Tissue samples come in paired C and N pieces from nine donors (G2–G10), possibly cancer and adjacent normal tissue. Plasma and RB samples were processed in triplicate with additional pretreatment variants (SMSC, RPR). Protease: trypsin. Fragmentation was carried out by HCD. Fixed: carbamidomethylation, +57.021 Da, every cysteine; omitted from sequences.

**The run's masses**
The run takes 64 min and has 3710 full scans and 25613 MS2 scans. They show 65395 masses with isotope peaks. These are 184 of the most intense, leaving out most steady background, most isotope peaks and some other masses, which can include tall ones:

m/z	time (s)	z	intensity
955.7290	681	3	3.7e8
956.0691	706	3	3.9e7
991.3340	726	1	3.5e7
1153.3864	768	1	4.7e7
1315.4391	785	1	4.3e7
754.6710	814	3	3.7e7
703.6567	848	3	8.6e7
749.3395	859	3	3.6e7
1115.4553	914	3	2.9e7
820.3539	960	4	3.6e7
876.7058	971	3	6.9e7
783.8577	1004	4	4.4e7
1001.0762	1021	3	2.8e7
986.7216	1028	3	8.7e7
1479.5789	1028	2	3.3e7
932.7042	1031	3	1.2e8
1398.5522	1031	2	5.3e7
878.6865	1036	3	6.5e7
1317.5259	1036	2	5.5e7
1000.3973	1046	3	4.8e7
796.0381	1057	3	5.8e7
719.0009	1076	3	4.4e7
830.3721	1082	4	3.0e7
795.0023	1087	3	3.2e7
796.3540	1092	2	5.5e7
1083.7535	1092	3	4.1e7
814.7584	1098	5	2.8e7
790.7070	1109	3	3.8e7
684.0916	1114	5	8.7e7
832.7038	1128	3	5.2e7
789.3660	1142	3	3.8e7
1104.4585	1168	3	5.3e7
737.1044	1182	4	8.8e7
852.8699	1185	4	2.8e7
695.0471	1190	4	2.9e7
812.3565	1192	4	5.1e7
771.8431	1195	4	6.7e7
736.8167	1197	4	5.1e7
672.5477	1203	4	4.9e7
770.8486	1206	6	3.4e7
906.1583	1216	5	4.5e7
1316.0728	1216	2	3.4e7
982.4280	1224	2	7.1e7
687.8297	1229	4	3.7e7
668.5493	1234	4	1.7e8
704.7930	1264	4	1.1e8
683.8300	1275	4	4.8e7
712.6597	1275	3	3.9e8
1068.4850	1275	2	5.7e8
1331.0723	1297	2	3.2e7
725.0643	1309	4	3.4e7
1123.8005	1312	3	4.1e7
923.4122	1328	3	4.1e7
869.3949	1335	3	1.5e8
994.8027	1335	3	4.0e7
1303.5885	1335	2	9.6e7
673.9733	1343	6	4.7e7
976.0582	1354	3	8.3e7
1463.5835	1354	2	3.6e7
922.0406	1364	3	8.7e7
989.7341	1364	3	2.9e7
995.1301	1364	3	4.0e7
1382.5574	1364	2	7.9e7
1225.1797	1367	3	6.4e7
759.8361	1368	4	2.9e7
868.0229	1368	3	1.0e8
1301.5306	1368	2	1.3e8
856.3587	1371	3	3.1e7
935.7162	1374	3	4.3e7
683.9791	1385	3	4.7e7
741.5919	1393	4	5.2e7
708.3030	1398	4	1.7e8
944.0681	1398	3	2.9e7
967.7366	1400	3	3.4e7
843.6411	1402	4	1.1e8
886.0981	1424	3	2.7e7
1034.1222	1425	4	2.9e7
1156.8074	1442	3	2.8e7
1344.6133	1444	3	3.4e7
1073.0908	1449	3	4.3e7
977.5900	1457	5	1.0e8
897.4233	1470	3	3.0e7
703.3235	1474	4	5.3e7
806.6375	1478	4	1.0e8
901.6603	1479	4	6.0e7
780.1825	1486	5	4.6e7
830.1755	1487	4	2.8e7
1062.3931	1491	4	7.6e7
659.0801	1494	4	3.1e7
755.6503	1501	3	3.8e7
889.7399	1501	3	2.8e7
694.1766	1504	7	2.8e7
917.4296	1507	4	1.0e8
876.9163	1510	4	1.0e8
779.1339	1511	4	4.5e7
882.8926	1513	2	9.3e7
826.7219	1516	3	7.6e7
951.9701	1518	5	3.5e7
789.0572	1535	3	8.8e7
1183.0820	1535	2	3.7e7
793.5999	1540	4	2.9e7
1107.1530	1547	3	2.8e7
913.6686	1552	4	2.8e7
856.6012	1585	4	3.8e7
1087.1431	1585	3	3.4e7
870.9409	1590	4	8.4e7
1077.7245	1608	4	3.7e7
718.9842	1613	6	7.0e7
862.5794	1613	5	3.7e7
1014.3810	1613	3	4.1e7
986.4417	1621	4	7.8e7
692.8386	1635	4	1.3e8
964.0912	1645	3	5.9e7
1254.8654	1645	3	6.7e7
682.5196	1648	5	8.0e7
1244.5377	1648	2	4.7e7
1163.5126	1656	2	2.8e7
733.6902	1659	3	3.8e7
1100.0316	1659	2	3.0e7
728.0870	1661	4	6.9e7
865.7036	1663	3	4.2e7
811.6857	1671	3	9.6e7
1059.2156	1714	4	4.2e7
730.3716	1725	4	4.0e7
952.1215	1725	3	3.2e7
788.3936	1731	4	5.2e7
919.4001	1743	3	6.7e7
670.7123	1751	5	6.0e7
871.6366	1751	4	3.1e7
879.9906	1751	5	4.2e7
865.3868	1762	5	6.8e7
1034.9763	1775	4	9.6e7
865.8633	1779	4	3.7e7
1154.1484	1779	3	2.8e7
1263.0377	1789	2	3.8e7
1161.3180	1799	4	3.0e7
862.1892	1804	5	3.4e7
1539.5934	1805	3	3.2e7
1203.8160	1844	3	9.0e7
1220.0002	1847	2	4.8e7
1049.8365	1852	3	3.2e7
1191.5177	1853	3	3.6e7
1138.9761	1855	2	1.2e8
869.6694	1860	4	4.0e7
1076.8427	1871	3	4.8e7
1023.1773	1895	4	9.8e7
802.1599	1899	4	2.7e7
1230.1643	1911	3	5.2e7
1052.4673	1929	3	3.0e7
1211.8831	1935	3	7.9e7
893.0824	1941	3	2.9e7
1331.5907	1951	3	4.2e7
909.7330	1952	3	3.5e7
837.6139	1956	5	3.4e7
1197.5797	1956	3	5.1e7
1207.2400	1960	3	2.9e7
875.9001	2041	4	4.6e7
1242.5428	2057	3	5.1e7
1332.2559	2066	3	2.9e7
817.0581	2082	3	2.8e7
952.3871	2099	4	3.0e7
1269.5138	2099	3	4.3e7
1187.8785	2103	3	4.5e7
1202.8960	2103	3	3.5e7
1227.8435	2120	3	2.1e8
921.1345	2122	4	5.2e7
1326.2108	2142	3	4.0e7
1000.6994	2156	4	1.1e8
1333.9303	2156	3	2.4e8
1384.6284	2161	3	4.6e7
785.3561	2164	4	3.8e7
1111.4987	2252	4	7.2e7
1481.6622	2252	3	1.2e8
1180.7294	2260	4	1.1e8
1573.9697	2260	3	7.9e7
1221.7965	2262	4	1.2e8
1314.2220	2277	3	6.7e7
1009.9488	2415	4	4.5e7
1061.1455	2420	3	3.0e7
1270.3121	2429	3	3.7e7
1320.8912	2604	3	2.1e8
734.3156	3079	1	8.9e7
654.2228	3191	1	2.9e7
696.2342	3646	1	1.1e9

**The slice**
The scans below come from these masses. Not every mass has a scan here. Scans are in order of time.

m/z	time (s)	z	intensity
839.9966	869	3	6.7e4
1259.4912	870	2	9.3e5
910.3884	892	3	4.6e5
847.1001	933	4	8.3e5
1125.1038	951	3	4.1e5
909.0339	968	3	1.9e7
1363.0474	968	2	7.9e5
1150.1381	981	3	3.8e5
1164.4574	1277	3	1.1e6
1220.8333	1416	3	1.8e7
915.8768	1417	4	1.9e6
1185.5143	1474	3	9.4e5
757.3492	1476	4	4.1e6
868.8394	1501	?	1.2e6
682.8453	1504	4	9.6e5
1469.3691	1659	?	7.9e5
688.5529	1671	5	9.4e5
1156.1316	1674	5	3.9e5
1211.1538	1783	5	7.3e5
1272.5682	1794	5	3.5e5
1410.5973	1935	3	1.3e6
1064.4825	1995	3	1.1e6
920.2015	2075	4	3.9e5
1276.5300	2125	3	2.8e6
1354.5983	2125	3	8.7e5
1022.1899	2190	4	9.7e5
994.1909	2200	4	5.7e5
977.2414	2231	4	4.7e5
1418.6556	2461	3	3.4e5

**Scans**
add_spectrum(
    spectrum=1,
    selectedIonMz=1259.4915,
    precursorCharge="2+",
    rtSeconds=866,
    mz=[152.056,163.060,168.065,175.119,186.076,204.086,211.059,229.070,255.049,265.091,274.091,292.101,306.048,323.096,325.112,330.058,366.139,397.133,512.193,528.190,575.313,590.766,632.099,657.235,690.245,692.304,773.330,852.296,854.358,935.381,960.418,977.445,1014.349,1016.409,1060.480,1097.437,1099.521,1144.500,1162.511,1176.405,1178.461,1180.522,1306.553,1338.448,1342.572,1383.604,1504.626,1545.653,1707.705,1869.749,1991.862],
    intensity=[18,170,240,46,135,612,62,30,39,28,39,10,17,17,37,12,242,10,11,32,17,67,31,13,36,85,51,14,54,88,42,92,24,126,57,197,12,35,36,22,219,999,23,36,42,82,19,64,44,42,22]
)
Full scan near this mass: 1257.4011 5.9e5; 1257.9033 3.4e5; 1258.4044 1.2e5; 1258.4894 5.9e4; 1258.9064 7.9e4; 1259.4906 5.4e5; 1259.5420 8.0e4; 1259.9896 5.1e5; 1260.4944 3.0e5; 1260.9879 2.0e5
Candidate: CGANGTIER carrying about 1541 Da of N-glycan of unsettled composition
How sure: 0.90
Assigned peaks: [(175.119, "y(1)"), (575.313, "y(5)"), (168.065, "oxonium HexNAc-2H2O"), (186.076, "oxonium HexNAc-H2O"), (204.086, "oxonium HexNAc"), (366.139, "oxonium HexHexNAc"), (528.190, "oxonium Hex2HexNAc"), (590.766, "Y1^2+"), (692.304, "Y2^2+"), (773.330, "Y3^2+"), (854.358, "Y4^2+"), (935.381, "Y5^2+"), (977.445, "Y0"), (1180.522, "Y1"), (1383.604, "Y2"), (1545.653, "Y3"), (1707.705, "Y4"), (1869.749, "Y5")]

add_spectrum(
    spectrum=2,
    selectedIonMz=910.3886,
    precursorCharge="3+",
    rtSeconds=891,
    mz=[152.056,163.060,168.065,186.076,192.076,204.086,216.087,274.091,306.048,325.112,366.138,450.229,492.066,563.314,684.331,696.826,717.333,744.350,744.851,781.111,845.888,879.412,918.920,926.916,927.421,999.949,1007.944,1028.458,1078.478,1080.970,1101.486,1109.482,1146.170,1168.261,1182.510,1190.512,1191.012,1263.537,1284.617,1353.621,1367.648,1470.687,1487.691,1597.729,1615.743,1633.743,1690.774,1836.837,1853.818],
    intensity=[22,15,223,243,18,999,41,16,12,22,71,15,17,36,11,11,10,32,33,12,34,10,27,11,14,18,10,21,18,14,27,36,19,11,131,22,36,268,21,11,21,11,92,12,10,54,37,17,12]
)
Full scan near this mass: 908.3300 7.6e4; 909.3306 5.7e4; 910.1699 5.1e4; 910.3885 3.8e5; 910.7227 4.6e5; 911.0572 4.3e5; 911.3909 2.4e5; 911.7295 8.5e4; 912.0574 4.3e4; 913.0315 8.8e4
Candidate: YKN(+1444.53)NSDISSTR
How sure: 0.90
Assigned peaks: [(450.229, "y(4)"), (563.314, "y(5)"), (879.412, "y(8)"), (168.065, "oxonium HexNAc-2H2O"), (186.076, "oxonium HexNAc-H2O"), (204.086, "oxonium HexNAc"), (366.138, "oxonium HexHexNAc"), (744.350, "Y1^2+"), (845.888, "Y2^2+"), (918.920, "Y2+Fuc^2+"), (926.916, "Y3^2+"), (1007.944, "Y4^2+"), (1284.617, "Y0"), (1487.691, "Y1"), (1633.743, "Y1+Fuc"), (1690.774, "Y2"), (1836.837, "Y2+Fuc"), (744.851, "Y1^2+ iso1"), (927.421, "Y3^2+ iso1")]

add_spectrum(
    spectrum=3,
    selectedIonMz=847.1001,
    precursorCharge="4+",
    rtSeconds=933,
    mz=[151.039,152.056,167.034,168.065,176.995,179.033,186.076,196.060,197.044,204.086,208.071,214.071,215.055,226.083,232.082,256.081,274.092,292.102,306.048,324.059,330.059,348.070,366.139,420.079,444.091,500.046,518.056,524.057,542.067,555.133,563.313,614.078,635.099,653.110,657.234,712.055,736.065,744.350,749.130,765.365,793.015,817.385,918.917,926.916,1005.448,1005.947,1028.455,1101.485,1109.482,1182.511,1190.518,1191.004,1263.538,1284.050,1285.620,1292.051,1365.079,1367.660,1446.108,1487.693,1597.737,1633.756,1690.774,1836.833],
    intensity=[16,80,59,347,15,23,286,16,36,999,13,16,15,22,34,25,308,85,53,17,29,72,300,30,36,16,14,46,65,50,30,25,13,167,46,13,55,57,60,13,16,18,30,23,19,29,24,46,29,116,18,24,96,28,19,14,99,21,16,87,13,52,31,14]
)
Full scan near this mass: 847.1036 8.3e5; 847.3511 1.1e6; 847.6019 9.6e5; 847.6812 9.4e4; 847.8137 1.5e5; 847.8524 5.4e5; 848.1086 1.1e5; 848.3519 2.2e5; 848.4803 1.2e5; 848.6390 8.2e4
Candidate: YKN(+2100.76)NSDISSTR
How sure: 0.90
Assigned peaks: [(563.313, "y(5)"), (765.365, "y(7)"), (817.385, "b(7)-H2O"), (168.065, "oxonium HexNAc-2H2O"), (186.076, "oxonium HexNAc-H2O"), (204.086, "oxonium HexNAc"), (274.092, "oxonium NeuAc-H2O"), (292.102, "oxonium NeuAc"), (366.139, "oxonium HexHexNAc"), (657.234, "oxonium HexHexNAcNeuAc"), (744.350, "Y1^2+"), (918.917, "Y2+Fuc^2+"), (926.916, "Y3^2+"), (1487.693, "Y1"), (1633.756, "Y1+Fuc"), (1690.774, "Y2"), (1836.833, "Y2+Fuc")]

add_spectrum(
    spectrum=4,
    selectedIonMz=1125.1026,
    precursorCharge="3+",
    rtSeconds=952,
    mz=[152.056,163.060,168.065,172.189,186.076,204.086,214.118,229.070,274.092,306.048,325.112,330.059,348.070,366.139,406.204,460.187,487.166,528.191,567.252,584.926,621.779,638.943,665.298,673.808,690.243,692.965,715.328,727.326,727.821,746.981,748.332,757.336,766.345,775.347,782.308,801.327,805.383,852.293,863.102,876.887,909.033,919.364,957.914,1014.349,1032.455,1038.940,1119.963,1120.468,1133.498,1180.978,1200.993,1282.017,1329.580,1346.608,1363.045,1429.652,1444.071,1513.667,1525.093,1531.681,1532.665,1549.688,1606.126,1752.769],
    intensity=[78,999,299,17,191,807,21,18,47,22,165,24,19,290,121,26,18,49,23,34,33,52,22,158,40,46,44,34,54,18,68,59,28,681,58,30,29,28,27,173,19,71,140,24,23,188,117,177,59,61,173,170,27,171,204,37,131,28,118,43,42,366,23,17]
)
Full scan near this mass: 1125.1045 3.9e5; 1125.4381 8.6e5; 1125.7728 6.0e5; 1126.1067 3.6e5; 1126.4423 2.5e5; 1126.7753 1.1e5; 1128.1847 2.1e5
Candidate: NVTLHCTDGSSR plus an N-glycan near 2027 Da; its composition is open
How sure: 0.90
Assigned peaks: [(406.204, "y(4)"), (782.308, "y(7)"), (919.364, "y(8)"), (460.187, "y(8)^2+"), (1032.455, "y(9)"), (1133.498, "y(10)"), (567.252, "y(10)^2+"), (214.118, "b(2)"), (168.065, "oxonium HexNAc-2H2O"), (186.076, "oxonium HexNAc-H2O"), (204.086, "oxonium HexNAc"), (366.139, "oxonium HexHexNAc"), (528.191, "oxonium Hex2HexNAc"), (584.926, "Y2^3+"), (638.943, "Y3^3+"), (673.808, "Y0^2+"), (692.965, "Y4^3+"), (746.981, "Y5^3+"), (775.347, "Y1^2+"), (876.887, "Y2^2+"), (957.914, "Y3^2+"), (1038.940, "Y4^2+"), (1119.963, "Y5^2+"), (1346.608, "Y0"), (1549.688, "Y1"), (1752.769, "Y2"), (1120.468, "Y5^2+ iso1")]

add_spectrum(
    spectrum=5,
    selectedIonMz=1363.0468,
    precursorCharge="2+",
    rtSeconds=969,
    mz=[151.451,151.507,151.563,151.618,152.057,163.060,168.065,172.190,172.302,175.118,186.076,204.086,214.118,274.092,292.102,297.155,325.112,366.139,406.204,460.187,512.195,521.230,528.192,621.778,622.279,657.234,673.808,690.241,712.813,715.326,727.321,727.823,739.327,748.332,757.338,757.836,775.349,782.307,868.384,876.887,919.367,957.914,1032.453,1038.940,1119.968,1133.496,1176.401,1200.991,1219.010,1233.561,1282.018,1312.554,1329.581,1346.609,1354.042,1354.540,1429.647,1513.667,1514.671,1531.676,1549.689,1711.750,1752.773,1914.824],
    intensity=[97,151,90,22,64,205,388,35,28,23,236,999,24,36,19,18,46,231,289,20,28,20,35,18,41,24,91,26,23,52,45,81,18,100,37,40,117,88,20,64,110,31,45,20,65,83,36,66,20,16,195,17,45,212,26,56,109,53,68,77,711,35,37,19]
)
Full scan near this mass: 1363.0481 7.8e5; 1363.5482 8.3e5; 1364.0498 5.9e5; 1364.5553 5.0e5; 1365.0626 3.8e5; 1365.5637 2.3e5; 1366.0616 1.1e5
Candidate: N(+1378.48)VTLHCTDGSSR
How sure: 0.90
Assigned peaks: [(175.118, "y(1)"), (406.204, "y(4)"), (521.230, "y(5)"), (622.279, "y(6)"), (782.307, "y(7)"), (919.367, "y(8)"), (460.187, "y(8)^2+"), (1032.453, "y(9)"), (1133.496, "y(10)"), (214.118, "b(2)"), (297.155, "b(3)-H2O"), (168.065, "oxonium HexNAc-2H2O"), (186.076, "oxonium HexNAc-H2O"), (204.086, "oxonium HexNAc"), (366.139, "oxonium HexHexNAc"), (528.192, "oxonium Hex2HexNAc"), (673.808, "Y0^2+"), (775.349, "Y1^2+"), (876.887, "Y2^2+"), (957.914, "Y3^2+"), (1038.940, "Y4^2+"), (1119.968, "Y5^2+"), (1346.609, "Y0"), (1549.689, "Y1"), (1752.773, "Y2"), (1914.824, "Y3")]

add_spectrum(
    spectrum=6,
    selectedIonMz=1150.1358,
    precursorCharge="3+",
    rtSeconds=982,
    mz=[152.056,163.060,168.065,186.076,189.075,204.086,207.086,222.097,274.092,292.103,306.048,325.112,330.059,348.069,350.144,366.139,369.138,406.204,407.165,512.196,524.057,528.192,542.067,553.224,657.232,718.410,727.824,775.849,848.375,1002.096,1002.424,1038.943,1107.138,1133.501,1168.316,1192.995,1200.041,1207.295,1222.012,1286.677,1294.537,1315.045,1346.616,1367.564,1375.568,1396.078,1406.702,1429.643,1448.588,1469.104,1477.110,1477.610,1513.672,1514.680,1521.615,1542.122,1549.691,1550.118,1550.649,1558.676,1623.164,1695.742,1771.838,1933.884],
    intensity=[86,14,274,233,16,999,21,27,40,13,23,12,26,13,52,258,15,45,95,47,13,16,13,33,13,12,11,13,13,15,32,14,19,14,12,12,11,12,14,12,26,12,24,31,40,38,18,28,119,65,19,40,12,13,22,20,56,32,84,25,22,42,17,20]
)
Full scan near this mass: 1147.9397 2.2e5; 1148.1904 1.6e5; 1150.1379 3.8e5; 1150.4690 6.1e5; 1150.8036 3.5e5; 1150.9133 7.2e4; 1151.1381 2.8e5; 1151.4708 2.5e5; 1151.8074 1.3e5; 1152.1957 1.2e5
Candidate: unknown

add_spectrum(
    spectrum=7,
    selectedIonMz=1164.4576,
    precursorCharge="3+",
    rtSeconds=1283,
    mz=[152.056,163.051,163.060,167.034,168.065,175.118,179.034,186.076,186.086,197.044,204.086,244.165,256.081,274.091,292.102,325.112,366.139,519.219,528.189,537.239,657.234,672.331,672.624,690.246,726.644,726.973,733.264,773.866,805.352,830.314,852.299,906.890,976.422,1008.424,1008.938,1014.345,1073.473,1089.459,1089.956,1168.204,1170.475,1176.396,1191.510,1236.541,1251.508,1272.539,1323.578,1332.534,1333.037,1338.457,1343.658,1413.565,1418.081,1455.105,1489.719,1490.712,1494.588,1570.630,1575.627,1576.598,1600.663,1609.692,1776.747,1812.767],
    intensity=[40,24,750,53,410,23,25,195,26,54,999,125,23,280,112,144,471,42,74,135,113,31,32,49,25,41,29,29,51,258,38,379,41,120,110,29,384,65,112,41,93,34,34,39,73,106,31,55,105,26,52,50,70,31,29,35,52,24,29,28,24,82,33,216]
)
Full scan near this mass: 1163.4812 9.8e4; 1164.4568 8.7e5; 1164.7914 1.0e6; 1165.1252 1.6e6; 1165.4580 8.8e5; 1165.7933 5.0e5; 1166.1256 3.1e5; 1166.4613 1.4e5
Candidate: NATSYPPMCTQDPK, glycosylated (about 1882 Da of glycan, composition uncertain)
How sure: 0.90
Assigned peaks: [(244.165, "y(2)"), (976.422, "y(8)"), (1073.473, "y(9)"), (1236.541, "y(10)"), (1323.578, "y(11)"), (186.086, "b(2)"), (537.239, "b(5)"), (1251.508, "b(11)"), (519.219, "b(5)-H2O"), (168.065, "oxonium HexNAc-2H2O"), (186.076, "oxonium HexNAc-H2O"), (204.086, "oxonium HexNAc"), (274.091, "oxonium NeuAc-H2O"), (292.102, "oxonium NeuAc"), (366.139, "oxonium HexHexNAc"), (528.189, "oxonium Hex2HexNAc"), (657.234, "oxonium HexHexNAcNeuAc"), (672.624, "Y2^3+"), (726.644, "Y3^3+"), (805.352, "Y0^2+"), (906.890, "Y1^2+"), (1008.424, "Y2^2+"), (1089.459, "Y3^2+"), (1170.475, "Y4^2+"), (1609.692, "Y0"), (1812.767, "Y1"), (733.264, "int. PMCTQD"), (726.973, "Y3^3+ iso1"), (1089.956, "Y3^2+ iso1")]

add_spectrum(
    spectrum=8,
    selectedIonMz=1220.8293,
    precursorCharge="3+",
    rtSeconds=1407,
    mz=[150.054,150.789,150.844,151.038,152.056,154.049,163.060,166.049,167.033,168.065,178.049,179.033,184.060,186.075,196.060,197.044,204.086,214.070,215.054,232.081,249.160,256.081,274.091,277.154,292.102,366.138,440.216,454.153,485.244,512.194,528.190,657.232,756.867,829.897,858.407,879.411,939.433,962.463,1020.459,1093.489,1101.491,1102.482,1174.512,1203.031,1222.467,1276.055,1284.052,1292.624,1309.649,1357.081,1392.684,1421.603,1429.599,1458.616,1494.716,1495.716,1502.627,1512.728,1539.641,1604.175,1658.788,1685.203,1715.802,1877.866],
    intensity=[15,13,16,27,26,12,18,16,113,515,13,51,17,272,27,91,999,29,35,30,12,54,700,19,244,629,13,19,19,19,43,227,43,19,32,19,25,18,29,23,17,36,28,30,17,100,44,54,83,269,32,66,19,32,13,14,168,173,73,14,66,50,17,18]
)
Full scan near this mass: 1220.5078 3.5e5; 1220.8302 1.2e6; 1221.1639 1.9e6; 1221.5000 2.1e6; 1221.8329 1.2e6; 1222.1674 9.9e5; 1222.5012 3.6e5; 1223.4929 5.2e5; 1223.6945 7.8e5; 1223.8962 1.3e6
Candidate: YLYLASN(+2350.83)HSNK
How sure: 0.90
Assigned peaks: [(485.244, "y(4)"), (277.154, "b(2)"), (440.216, "b(3)"), (962.463, "b(8)"), (249.160, "a(2)"), (168.065, "oxonium HexNAc-2H2O"), (186.075, "oxonium HexNAc-H2O"), (204.086, "oxonium HexNAc"), (274.091, "oxonium NeuAc-H2O"), (292.102, "oxonium NeuAc"), (366.138, "oxonium HexHexNAc"), (512.194, "oxonium HexHexNAcFuc"), (528.190, "oxonium Hex2HexNAc"), (657.232, "oxonium HexHexNAcNeuAc"), (756.867, "Y1^2+"), (829.897, "Y1+Fuc^2+"), (858.407, "Y2^2+"), (939.433, "Y3^2+"), (1020.459, "Y4^2+"), (1101.491, "Y5^2+"), (1309.649, "Y0"), (1512.728, "Y1"), (1658.788, "Y1+Fuc"), (1715.802, "Y2"), (1877.866, "Y3")]

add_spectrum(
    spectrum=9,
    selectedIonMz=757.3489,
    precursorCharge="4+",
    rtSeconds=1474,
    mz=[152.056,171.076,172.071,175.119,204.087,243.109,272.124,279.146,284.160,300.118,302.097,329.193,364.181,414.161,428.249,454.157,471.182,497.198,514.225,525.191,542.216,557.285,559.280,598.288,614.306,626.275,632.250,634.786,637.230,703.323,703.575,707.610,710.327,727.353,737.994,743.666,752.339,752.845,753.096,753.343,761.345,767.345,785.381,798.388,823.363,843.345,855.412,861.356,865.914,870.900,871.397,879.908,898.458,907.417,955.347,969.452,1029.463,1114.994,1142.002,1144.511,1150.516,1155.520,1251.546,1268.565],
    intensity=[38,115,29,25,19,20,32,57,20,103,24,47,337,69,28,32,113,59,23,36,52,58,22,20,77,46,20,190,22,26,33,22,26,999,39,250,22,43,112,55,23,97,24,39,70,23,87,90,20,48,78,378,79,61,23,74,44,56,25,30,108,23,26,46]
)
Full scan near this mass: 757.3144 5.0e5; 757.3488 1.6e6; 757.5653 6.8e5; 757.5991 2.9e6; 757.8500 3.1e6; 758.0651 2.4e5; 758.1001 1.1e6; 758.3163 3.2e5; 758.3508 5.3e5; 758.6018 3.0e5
Candidate: unidentified

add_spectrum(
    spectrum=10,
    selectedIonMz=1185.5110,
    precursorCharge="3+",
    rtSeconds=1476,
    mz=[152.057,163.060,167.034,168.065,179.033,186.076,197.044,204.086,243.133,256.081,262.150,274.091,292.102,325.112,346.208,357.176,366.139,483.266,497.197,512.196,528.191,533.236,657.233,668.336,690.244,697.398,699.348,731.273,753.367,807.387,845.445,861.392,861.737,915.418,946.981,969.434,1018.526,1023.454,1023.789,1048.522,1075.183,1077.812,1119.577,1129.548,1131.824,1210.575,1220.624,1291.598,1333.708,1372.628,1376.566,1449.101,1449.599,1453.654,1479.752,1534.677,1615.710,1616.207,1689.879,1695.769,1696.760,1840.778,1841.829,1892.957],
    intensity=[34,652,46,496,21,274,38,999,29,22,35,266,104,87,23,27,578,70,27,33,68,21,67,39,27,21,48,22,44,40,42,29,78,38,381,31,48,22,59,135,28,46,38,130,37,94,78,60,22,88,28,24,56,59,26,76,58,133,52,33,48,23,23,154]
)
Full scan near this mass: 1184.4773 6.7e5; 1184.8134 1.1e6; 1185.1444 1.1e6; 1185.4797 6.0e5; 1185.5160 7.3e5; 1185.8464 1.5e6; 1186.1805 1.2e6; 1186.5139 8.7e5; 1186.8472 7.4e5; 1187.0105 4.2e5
Candidate: LENITTGTYTIHAQK with an N-glycan of about 1865 Da, composition not settled
How sure: 0.90
Assigned peaks: [(346.208, "y(3)"), (483.266, "y(4)"), (697.398, "y(6)"), (1018.526, "y(9)"), (1119.577, "y(10)"), (1220.624, "y(11)"), (1333.708, "y(12)"), (243.133, "b(2)"), (357.176, "b(3)"), (168.065, "oxonium HexNAc-2H2O"), (186.076, "oxonium HexNAc-H2O"), (204.086, "oxonium HexNAc"), (366.139, "oxonium HexHexNAc"), (528.191, "oxonium Hex2HexNAc"), (753.367, "Y3^3+"), (807.387, "Y4^3+"), (845.445, "Y0^2+"), (946.981, "Y1^2+"), (1048.522, "Y2^2+"), (1129.548, "Y3^2+"), (1210.575, "Y4^2+"), (1291.598, "Y5^2+"), (1689.879, "Y0"), (1892.957, "Y1")]

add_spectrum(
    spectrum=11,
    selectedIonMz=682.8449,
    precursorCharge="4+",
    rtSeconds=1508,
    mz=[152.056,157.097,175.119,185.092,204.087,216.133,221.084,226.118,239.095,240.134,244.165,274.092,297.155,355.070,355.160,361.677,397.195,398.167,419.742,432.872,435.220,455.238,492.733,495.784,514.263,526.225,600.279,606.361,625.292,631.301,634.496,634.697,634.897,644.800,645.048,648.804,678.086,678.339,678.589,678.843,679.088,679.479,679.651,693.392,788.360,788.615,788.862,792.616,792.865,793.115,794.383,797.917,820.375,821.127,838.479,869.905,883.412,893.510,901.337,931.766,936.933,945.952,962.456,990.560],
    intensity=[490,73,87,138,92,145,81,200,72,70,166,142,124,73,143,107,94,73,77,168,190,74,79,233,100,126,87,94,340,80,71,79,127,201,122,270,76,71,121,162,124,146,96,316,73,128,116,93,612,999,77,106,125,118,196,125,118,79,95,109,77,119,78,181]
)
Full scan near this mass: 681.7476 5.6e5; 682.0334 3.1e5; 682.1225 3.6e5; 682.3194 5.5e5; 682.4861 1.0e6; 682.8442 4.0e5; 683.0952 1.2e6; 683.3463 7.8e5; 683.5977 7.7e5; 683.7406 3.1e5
Candidate: KQKPQEVPQENGMEDPSISFSKPK
How sure: 0.90
Assigned peaks: [(244.165, "y(2)"), (606.361, "y(5)"), (693.392, "y(6)"), (893.510, "y(8)"), (990.560, "y(9)"), (495.784, "y(9)^2+"), (945.952, "y(17)^2+"), (838.479, "b(7)"), (419.742, "b(7)^2+"), (455.238, "b(12)^3+"), (869.905, "b(15)^2+"), (936.933, "y(17)-H2O^2+"), (240.134, "b(2)-NH3"), (678.339, "precursor-H2O^4+"), (678.589, "precursor-NH3^4+"), (355.160, "int. PQE"), (435.220, "int. SISF"), (526.225, "int. PQENG"), (678.843, "precursor-NH3^4+ iso1"), (679.088, "precursor-NH3^4+ iso2")]

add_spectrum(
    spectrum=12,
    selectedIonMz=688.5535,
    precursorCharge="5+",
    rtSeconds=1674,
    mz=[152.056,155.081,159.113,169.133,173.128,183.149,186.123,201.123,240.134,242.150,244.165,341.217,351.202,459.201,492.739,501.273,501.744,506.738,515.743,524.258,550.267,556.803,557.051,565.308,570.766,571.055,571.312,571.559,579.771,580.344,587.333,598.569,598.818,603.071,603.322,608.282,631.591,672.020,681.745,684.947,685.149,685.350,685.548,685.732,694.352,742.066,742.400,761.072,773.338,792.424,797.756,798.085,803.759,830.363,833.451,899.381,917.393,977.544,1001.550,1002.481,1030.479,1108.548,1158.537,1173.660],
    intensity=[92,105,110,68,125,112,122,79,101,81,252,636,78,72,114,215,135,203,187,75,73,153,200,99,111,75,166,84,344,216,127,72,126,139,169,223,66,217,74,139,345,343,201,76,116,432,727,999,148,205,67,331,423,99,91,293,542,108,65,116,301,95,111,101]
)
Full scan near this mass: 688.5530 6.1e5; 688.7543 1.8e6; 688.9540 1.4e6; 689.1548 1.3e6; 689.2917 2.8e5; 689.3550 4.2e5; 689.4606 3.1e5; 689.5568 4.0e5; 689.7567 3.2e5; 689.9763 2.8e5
Candidate: GSIDREDGSLQGPIGNQHIYQPVGKPDPAAPPK
How sure: 0.90
Assigned peaks: [(244.165, "y(2)"), (341.217, "y(3)"), (242.150, "y(5)^2+"), (580.344, "y(6)"), (792.424, "y(8)"), (977.544, "y(10)"), (1173.660, "y(12)"), (587.333, "y(12)^2+"), (672.020, "y(19)^3+"), (742.066, "y(21)^3+"), (761.072, "y(22)^3+"), (803.759, "y(23)^3+"), (773.338, "b(7)"), (830.363, "b(8)"), (917.393, "b(9)"), (459.201, "b(9)^2+"), (1030.479, "b(10)"), (515.743, "b(10)^2+"), (1158.537, "b(11)"), (579.771, "b(11)^2+"), (608.282, "b(12)^2+"), (240.134, "b(3)-H2O"), (899.381, "b(9)-H2O"), (506.738, "b(10)-H2O^2+"), (570.766, "b(11)-H2O^2+"), (1002.481, "a(10)"), (684.947, "precursor-H2O^5+"), (685.149, "precursor-NH3^5+"), (155.081, "int. GP"), (173.128, "int. SI-CO"), (186.123, "int. GK"), (201.123, "int. SI"), (685.350, "precursor-NH3^5+ iso1"), (685.548, "precursor-NH3^5+ iso2"), (742.400, "y(21)^3+ iso1")]

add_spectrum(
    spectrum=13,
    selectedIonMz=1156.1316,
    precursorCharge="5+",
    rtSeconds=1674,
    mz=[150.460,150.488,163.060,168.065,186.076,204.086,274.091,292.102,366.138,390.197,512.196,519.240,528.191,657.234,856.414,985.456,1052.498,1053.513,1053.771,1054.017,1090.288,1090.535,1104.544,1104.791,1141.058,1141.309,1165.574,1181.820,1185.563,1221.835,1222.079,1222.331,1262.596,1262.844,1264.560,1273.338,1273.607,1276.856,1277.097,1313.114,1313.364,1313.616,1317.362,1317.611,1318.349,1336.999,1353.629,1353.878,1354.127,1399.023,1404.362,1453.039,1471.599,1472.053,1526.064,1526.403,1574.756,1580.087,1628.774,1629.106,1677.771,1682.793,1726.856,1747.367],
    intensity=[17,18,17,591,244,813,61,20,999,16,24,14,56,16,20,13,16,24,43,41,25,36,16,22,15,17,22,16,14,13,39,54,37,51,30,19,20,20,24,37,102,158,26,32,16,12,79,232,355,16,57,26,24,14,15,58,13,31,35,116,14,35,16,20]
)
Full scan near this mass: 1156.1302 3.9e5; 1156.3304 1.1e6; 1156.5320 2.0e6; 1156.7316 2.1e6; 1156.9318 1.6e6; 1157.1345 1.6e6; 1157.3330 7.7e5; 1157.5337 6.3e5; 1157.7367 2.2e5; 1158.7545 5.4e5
Candidate: unassigned

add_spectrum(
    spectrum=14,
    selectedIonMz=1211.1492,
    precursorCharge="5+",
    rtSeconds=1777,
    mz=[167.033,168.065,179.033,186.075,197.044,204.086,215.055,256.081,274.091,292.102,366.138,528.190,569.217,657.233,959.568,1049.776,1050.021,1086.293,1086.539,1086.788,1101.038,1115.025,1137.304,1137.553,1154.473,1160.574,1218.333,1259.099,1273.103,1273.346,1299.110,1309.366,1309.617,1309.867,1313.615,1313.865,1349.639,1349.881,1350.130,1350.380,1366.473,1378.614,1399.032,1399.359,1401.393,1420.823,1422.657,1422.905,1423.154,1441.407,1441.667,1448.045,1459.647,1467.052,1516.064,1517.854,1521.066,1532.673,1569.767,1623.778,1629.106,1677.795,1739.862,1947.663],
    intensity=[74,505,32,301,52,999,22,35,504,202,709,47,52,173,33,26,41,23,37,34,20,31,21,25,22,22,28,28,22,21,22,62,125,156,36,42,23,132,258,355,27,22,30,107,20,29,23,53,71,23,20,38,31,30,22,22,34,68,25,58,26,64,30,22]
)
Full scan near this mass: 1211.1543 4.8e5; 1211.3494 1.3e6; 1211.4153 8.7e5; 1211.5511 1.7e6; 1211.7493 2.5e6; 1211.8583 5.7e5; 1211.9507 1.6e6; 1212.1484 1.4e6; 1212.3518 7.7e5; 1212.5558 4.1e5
Candidate: unknown

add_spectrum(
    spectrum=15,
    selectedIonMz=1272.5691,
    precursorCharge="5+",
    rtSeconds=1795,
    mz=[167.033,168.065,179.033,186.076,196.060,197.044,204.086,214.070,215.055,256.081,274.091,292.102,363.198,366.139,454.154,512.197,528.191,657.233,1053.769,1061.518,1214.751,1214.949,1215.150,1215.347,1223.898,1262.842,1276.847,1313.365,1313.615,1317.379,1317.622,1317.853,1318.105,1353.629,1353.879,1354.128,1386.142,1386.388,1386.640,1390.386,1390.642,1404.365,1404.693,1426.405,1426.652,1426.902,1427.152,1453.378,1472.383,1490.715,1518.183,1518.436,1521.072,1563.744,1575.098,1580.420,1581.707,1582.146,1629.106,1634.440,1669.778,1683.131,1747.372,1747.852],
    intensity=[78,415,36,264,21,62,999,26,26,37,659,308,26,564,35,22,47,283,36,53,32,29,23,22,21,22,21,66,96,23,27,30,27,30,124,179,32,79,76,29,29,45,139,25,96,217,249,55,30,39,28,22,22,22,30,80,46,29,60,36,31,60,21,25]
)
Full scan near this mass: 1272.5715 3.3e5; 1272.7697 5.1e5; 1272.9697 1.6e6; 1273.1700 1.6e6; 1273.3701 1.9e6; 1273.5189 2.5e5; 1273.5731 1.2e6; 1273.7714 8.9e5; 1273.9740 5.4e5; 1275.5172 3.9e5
Candidate: not identified

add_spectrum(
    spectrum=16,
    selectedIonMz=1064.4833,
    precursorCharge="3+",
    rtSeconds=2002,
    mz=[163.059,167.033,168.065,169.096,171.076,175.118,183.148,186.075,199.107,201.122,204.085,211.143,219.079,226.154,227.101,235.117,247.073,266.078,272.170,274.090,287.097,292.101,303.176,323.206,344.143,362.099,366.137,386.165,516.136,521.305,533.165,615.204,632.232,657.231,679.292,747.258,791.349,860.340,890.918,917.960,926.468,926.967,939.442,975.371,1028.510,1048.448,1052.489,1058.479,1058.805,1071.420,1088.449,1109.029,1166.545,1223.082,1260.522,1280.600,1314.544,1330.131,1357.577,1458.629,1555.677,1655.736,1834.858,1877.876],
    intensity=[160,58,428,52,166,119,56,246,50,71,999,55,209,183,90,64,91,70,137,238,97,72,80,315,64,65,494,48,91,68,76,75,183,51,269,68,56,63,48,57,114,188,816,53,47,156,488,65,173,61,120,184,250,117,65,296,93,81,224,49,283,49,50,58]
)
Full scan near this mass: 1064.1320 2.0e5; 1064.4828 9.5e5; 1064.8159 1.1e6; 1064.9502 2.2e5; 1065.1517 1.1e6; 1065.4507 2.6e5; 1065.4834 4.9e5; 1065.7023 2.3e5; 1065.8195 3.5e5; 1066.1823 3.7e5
Candidate: DMDGNVDIDLPEPPKPTPPDQETEEEQR
How sure: 0.99
Assigned peaks: [(175.118, "y(1)"), (303.176, "y(2)"), (791.349, "y(6)"), (1048.448, "y(8)"), (1260.522, "y(10)"), (1357.577, "y(11)"), (679.292, "y(11)^2+"), (1458.629, "y(12)"), (1555.677, "y(13)"), (890.918, "y(15)^2+"), (1877.876, "y(16)"), (939.442, "y(16)^2+"), (1052.489, "y(18)^2+"), (1109.029, "y(19)^2+"), (1166.545, "y(20)^2+"), (1223.082, "y(21)^2+"), (1280.600, "y(22)^2+"), (1330.131, "y(23)^2+"), (247.073, "b(2)"), (362.099, "b(3)"), (533.165, "b(5)"), (632.232, "b(6)"), (747.258, "b(7)"), (860.340, "b(8)"), (975.371, "b(9)"), (1088.449, "b(10)"), (1314.544, "b(12)"), (1834.858, "b(17)"), (516.136, "b(5)-NH3"), (615.204, "b(6)-NH3"), (1071.420, "b(10)-NH3"), (219.079, "a(2)"), (1058.479, "precursor-H2O^3+"), (1058.805, "precursor-NH3^3+"), (183.148, "int. LP-CO"), (199.107, "int. PT"), (211.143, "int. LP"), (226.154, "int. PK"), (227.101, "int. PE"), (287.097, "int. DGN"), (323.206, "int. PPK"), (344.143, "int. DID"), (386.165, "int. DGNV"), (521.305, "int. PPKPT")]

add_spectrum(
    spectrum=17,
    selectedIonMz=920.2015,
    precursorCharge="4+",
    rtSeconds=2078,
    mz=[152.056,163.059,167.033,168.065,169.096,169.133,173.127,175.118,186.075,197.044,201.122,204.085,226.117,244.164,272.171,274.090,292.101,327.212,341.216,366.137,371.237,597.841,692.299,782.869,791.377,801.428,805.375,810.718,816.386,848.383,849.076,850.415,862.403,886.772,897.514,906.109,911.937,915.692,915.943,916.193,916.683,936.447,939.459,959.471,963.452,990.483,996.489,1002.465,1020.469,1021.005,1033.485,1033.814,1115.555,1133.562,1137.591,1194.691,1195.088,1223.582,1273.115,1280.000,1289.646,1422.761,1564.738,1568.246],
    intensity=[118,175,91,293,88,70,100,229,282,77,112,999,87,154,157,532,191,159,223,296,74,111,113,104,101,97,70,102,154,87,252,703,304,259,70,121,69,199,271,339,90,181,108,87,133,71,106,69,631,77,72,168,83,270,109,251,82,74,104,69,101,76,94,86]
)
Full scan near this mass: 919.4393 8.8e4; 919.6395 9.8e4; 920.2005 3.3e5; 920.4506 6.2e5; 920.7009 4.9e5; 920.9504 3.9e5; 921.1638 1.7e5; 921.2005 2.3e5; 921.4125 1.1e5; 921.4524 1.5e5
Candidate: STVCKPRS(+79.97)PKPAAPAAPPFSSSSGVLGTGLCELDR
How sure: 0.50
Lower-ranked matches: S(+79.97)TVCKPRSPKPAAPAAPPFSSSSGVLGTGLCELDR 0.30; ST(+79.97)VCKPRSPKPAAPAAPPFSSSSGVLGTGLCELDR 0.10
The fragments leave the site open.
Assigned peaks (best match): [(175.118, "y(1)"), (692.299, "y(5)"), (805.375, "y(6)"), (862.403, "y(7)"), (963.452, "y(8)"), (1020.469, "y(9)"), (1133.562, "y(10)"), (1289.646, "y(12)"), (850.415, "b(16)^2+"), (1021.005, "b(19)^2+"), (1223.582, "b(24)^2+"), (1273.115, "b(25)^2+"), (849.076, "b(25)^3+"), (886.772, "b(26)^3+"), (939.459, "b(28)^3+"), (1002.465, "y(9)-H2O"), (1115.555, "y(10)-H2O"), (801.428, "b(16)-H3PO4^2+"), (1564.738, "b(31)-H2O^2+"), (915.692, "precursor-H2O^4+"), (915.943, "precursor-NH3^4+"), (916.193, "precursor-NH3^4+ iso1")]

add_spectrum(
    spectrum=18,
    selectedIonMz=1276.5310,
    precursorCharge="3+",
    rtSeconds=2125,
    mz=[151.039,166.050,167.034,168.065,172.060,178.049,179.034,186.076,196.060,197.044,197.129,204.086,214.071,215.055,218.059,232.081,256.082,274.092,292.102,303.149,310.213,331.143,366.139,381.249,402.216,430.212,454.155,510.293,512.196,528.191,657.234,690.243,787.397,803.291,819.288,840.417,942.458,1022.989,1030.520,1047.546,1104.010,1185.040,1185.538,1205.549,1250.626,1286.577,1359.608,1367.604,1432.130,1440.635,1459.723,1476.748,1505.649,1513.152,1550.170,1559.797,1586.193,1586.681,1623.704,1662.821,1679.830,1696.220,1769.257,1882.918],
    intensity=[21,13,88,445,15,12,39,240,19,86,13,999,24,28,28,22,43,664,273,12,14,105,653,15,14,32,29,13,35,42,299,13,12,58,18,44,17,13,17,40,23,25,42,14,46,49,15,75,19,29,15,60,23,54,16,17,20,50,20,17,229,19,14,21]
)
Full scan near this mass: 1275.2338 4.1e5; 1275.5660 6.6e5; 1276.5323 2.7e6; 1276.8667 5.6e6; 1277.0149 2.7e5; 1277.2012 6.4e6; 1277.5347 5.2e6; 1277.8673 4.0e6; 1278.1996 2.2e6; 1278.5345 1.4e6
Candidate: CGLVPVLAENYN(+2350.83)K
How sure: 0.90
Assigned peaks: [(1047.546, "y(9)"), (218.059, "b(2)"), (331.143, "b(3)"), (430.212, "b(4)"), (1030.520, "y(9)-NH3"), (303.149, "a(3)"), (402.216, "a(4)"), (168.065, "oxonium HexNAc-2H2O"), (186.076, "oxonium HexNAc-H2O"), (204.086, "oxonium HexNAc"), (274.092, "oxonium NeuAc-H2O"), (292.102, "oxonium NeuAc"), (366.139, "oxonium HexHexNAc"), (512.196, "oxonium HexHexNAcFuc"), (528.191, "oxonium Hex2HexNAc"), (657.234, "oxonium HexHexNAcNeuAc"), (840.417, "Y1^2+"), (1022.989, "Y3^2+"), (1104.010, "Y4^2+"), (1185.040, "Y5^2+"), (1476.748, "Y0"), (1679.830, "Y1"), (1882.918, "Y2"), (197.129, "int. VP"), (310.213, "int. LVP"), (381.249, "int. PVLA"), (510.293, "int. PVLAE"), (1185.538, "Y5^2+ iso1")]

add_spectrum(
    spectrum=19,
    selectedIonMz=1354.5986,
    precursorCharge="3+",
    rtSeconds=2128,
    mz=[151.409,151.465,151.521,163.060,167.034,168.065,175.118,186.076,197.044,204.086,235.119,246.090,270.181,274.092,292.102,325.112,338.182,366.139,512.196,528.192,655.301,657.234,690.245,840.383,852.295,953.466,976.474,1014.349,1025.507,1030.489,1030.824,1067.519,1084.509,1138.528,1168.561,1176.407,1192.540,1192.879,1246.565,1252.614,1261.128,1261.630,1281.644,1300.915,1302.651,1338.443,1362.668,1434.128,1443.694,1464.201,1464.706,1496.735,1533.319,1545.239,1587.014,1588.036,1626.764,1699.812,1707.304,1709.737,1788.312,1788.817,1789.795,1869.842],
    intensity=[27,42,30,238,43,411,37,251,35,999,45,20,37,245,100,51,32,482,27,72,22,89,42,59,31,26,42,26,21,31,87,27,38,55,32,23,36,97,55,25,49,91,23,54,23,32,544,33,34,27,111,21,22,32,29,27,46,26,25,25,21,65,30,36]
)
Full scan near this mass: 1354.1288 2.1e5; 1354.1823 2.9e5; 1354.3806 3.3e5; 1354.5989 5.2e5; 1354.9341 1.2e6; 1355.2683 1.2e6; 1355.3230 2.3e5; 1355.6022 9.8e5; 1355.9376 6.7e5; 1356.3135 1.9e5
Candidate: GLVMNYPHITNLTNLGQSTEYR plus an N-glycan near 1541 Da; its composition is open
How sure: 0.90
Assigned peaks: [(175.118, "y(1)"), (338.182, "y(2)"), (655.301, "y(5)"), (840.383, "y(7)"), (953.466, "y(8)"), (1067.519, "y(9)"), (1168.561, "y(10)"), (1281.644, "y(11)"), (1496.735, "y(13)"), (270.181, "b(3)"), (168.065, "oxonium HexNAc-2H2O"), (186.076, "oxonium HexNAc-H2O"), (204.086, "oxonium HexNAc"), (366.139, "oxonium HexHexNAc"), (528.192, "oxonium Hex2HexNAc"), (976.474, "Y2^3+"), (1030.489, "Y3^3+"), (1084.509, "Y4^3+"), (1138.528, "Y5^3+"), (1261.128, "Y0^2+"), (1362.668, "Y1^2+"), (1464.201, "Y2^2+"), (1545.239, "Y3^2+"), (1707.304, "Y5^2+"), (235.119, "int. PH"), (246.090, "int. MN"), (1030.824, "Y3^3+ iso1"), (1261.630, "Y0^2+ iso1")]

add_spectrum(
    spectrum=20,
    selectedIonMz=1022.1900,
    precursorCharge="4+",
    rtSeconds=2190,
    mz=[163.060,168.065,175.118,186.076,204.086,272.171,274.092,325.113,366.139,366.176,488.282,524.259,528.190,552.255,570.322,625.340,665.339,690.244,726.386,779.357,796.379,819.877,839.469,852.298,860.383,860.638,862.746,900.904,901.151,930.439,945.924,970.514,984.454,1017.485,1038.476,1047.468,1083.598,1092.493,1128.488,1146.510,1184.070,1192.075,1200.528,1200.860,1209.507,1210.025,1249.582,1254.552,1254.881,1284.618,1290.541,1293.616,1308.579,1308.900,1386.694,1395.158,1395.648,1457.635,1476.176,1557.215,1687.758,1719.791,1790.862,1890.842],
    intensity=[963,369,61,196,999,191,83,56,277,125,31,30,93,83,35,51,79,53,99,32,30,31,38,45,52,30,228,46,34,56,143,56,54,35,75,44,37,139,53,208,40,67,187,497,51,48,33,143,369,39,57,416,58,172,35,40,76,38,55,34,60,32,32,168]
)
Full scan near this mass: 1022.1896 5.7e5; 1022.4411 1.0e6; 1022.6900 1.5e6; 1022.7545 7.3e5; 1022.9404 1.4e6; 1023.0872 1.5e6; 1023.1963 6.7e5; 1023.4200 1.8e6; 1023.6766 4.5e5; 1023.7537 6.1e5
Candidate: LDHWLMSNSSELMITHALER carrying about 1703 Da of N-glycan of unsettled composition
How sure: 0.90
Assigned peaks: [(175.118, "y(1)"), (488.282, "y(4)"), (625.340, "y(5)"), (726.386, "y(6)"), (839.469, "y(7)"), (970.514, "y(8)"), (1083.598, "y(9)"), (1386.694, "y(12)"), (366.176, "b(3)"), (552.255, "b(4)"), (665.339, "b(5)"), (796.379, "b(6)"), (524.259, "a(4)"), (168.065, "oxonium HexNAc-2H2O"), (186.076, "oxonium HexNAc-H2O"), (204.086, "oxonium HexNAc"), (366.139, "oxonium HexHexNAc"), (528.190, "oxonium Hex2HexNAc"), (862.746, "Y1^3+"), (930.439, "Y2^3+"), (984.454, "Y3^3+"), (1038.476, "Y4^3+"), (1092.493, "Y5^3+"), (1192.075, "Y0^2+"), (1293.616, "Y1^2+"), (1395.158, "Y2^2+"), (1476.176, "Y3^2+"), (1557.215, "Y4^2+"), (1395.648, "Y2^2+ iso1")]

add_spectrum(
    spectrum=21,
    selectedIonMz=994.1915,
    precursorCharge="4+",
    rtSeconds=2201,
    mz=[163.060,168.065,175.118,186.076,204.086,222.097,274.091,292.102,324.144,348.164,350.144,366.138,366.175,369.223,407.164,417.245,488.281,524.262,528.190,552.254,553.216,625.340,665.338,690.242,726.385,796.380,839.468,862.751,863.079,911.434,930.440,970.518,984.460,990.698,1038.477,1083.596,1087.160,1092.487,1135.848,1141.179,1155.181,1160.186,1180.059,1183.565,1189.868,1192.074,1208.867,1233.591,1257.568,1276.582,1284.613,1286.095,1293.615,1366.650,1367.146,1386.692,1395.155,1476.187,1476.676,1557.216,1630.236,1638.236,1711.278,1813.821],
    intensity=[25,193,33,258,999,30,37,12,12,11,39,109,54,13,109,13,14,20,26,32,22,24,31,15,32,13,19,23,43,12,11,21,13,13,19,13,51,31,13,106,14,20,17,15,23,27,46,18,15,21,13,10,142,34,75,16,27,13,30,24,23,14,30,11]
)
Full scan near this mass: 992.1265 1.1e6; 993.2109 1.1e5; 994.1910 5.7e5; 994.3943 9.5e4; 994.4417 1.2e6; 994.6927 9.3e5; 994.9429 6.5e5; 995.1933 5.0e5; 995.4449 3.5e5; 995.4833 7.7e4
Candidate: LDHWLMSNSSELMITHALER with an N-glycan of about 1591 Da, composition not settled
How sure: 0.90
Assigned peaks: [(175.118, "y(1)"), (417.245, "y(3)"), (488.281, "y(4)"), (625.340, "y(5)"), (726.385, "y(6)"), (839.468, "y(7)"), (970.518, "y(8)"), (1083.596, "y(9)"), (1386.692, "y(12)"), (366.175, "b(3)"), (552.254, "b(4)"), (665.338, "b(5)"), (796.380, "b(6)"), (348.164, "b(3)-H2O"), (524.262, "a(4)"), (168.065, "oxonium HexNAc-2H2O"), (186.076, "oxonium HexNAc-H2O"), (204.086, "oxonium HexNAc"), (366.138, "oxonium HexHexNAc"), (528.190, "oxonium Hex2HexNAc"), (862.751, "Y1^3+"), (911.434, "Y1+Fuc^3+"), (930.440, "Y2^3+"), (984.460, "Y3^3+"), (1038.477, "Y4^3+"), (1092.487, "Y5^3+"), (1192.074, "Y0^2+"), (1293.615, "Y1^2+"), (1366.650, "Y1+Fuc^2+"), (1395.155, "Y2^2+"), (1476.187, "Y3^2+"), (1557.216, "Y4^2+"), (1638.236, "Y5^2+"), (324.144, "int. HW"), (863.079, "Y1^3+ iso1"), (1367.146, "Y1+Fuc^2+ iso1"), (1476.676, "Y3^2+ iso1")]

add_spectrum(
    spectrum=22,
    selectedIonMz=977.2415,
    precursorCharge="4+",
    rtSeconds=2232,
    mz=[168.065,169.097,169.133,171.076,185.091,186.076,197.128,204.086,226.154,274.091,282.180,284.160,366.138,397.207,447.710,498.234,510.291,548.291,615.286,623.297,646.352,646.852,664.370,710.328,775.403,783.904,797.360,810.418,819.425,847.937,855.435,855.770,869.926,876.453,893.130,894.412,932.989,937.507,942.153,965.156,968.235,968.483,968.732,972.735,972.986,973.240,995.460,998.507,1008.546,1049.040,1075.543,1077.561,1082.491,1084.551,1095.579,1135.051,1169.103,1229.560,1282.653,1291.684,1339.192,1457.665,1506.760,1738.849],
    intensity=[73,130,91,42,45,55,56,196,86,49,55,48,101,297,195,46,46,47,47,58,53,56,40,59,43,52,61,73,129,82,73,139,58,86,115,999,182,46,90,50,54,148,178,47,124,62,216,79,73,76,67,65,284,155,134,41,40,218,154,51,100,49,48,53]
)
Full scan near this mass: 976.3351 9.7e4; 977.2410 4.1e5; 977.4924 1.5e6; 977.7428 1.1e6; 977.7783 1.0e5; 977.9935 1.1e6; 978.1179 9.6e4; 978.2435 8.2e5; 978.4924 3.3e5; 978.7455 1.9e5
Candidate: KPHTSLTTAASPVSTSAGGIMTAPAIDIFSTPSSSNSTSK
How sure: 0.99
Assigned peaks: [(623.297, "y(6)"), (710.328, "y(7)"), (797.360, "y(8)"), (894.412, "y(9)"), (447.710, "y(9)^2+"), (995.460, "y(10)"), (498.234, "y(10)^2+"), (1082.491, "y(11)"), (1229.560, "y(12)"), (615.286, "y(12)^2+"), (1457.665, "y(14)"), (1738.849, "y(17)"), (869.926, "y(17)^2+"), (1135.051, "y(23)^2+"), (226.154, "b(2)"), (664.370, "b(6)"), (937.507, "b(9)"), (1008.546, "b(10)"), (1095.579, "b(11)"), (548.291, "b(11)^2+"), (1291.684, "b(13)"), (646.352, "b(13)^2+"), (783.904, "b(16)^2+"), (819.425, "b(17)^2+"), (847.937, "b(18)^2+"), (876.453, "b(19)^2+"), (932.989, "b(20)^2+"), (998.507, "b(21)^2+"), (1049.040, "b(22)^2+"), (1084.551, "b(23)^2+"), (1282.653, "b(27)^2+"), (855.435, "b(27)^3+"), (1339.192, "b(28)^2+"), (893.130, "b(28)^3+"), (942.153, "b(29)^3+"), (1506.760, "b(31)^2+"), (1077.561, "b(11)-H2O"), (810.418, "b(17)-H2O^2+"), (1075.543, "b(23)-H2O^2+"), (972.735, "precursor-H2O^4+"), (972.986, "precursor-NH3^4+"), (169.097, "int. AP"), (169.133, "int. PV-CO"), (185.091, "int. SP"), (197.128, "int. PV"), (282.180, "int. PAI"), (284.160, "int. SPV"), (397.207, "int. PAID"), (510.291, "int. PAIDI"), (646.852, "b(13)^2+ iso1"), (855.770, "b(27)^3+ iso1"), (973.240, "precursor-NH3^4+ iso1")]

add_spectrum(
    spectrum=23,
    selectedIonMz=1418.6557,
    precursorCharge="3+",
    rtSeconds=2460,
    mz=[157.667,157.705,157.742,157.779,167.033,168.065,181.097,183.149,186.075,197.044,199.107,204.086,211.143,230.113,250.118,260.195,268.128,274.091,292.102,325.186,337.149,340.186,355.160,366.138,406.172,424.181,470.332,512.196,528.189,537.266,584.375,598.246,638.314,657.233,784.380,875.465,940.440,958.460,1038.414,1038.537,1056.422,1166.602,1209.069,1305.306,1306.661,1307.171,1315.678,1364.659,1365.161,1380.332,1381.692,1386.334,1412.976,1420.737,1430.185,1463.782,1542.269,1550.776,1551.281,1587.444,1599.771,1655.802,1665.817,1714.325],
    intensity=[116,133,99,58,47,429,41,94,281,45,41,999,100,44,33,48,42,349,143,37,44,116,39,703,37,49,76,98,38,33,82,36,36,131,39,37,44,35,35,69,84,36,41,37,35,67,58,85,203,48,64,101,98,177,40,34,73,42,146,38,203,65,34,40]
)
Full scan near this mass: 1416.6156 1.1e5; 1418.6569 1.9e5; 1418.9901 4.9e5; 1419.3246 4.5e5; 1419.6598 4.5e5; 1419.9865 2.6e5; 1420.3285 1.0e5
Candidate: SSS(+79.97)PTSSLTQPIEMPTLSSS(+79.97)PTEERPTVGPGQQDNPLLK
How sure: 0.25
Lower-ranked matches: S(+79.97)SSPTSSLTQPIEMPTLSSS(+79.97)PTEERPTVGPGQQDNPLLK 0.10; SS(+79.97)SPTSSLTQPIEMPTLSSS(+79.97)PTEERPTVGPGQQDNPLLK 0.05; SSS(+79.97)PTSSLTQPIEMPTLS(+79.97)SSPTEERPTVGPGQQDNPLLK 0.05
The fragments leave the site open.
Assigned peaks (best match): [(260.195, "y(2)"), (470.332, "y(4)"), (584.375, "y(5)"), (1463.782, "y(14)"), (1038.537, "y(19)^2+"), (1209.069, "y(22)^2+"), (1364.659, "y(25)^2+"), (1430.185, "y(26)^2+"), (1599.771, "y(29)^2+"), (1714.325, "y(31)^2+"), (1056.422, "b(10)"), (1315.678, "y(25)-H3PO4^2+"), (1550.776, "y(29)-H3PO4^2+"), (1038.414, "b(10)-H2O"), (1412.976, "precursor-NH3^3+"), (1365.161, "y(25)^2+ iso1"), (1551.281, "y(29)-H3PO4^2+ iso1")]

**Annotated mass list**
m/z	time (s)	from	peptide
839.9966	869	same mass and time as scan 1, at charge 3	CGANGTIER plus an N-glycan near 1541 Da; its composition is open
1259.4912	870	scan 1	CGANGTIER plus an N-glycan near 1541 Da; its composition is open
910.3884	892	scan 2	YKN(+1444.53)NSDISSTR
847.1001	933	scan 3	YKN(+2100.76)NSDISSTR
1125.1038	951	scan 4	NVTLHCTDGSSR, glycosylated (about 2027 Da of glycan, composition uncertain)
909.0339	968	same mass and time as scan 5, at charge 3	N(+1378.48)VTLHCTDGSSR
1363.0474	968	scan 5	N(+1378.48)VTLHCTDGSSR
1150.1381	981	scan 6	no label
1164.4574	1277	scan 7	NATSYPPMCTQDPK carrying about 1882 Da of N-glycan of unsettled composition
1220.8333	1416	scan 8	YLYLASN(+2350.83)HSNK
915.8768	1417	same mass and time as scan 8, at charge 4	YLYLASN(+2350.83)HSNK
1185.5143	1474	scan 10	LENITTGTYTIHAQK carrying about 1865 Da of N-glycan of unsettled composition
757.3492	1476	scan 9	no label
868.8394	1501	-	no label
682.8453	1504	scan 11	KQKPQEVPQENGMEDPSISFSKPK
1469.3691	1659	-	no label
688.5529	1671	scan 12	GSIDREDGSLQGPIGNQHIYQPVGKPDPAAPPK
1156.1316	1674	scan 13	no label
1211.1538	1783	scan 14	no label
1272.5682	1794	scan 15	no label
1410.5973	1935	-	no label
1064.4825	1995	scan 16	DMDGNVDIDLPEPPKPTPPDQETEEEQR
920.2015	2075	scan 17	STVCKPRS(+79.97)PKPAAPAAPPFSSSSGVLGTGLCELDR (site uncertain)
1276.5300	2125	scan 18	CGLVPVLAENYN(+2350.83)K
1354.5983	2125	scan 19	GLVMNYPHITNLTNLGQSTEYR plus an N-glycan near 1541 Da; its composition is open
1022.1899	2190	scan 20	LDHWLMSNSSELMITHALER plus an N-glycan near 1703 Da; its composition is open
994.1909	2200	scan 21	LDHWLMSNSSELMITHALER carrying about 1591 Da of N-glycan of unsettled composition
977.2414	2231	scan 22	KPHTSLTTAASPVSTSAGGIMTAPAIDIFSTPSSSNSTSK
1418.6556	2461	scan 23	SSS(+79.97)PTSSLTQPIEMPTLSSS(+79.97)PTEERPTVGPGQQDNPLLK (only a guess)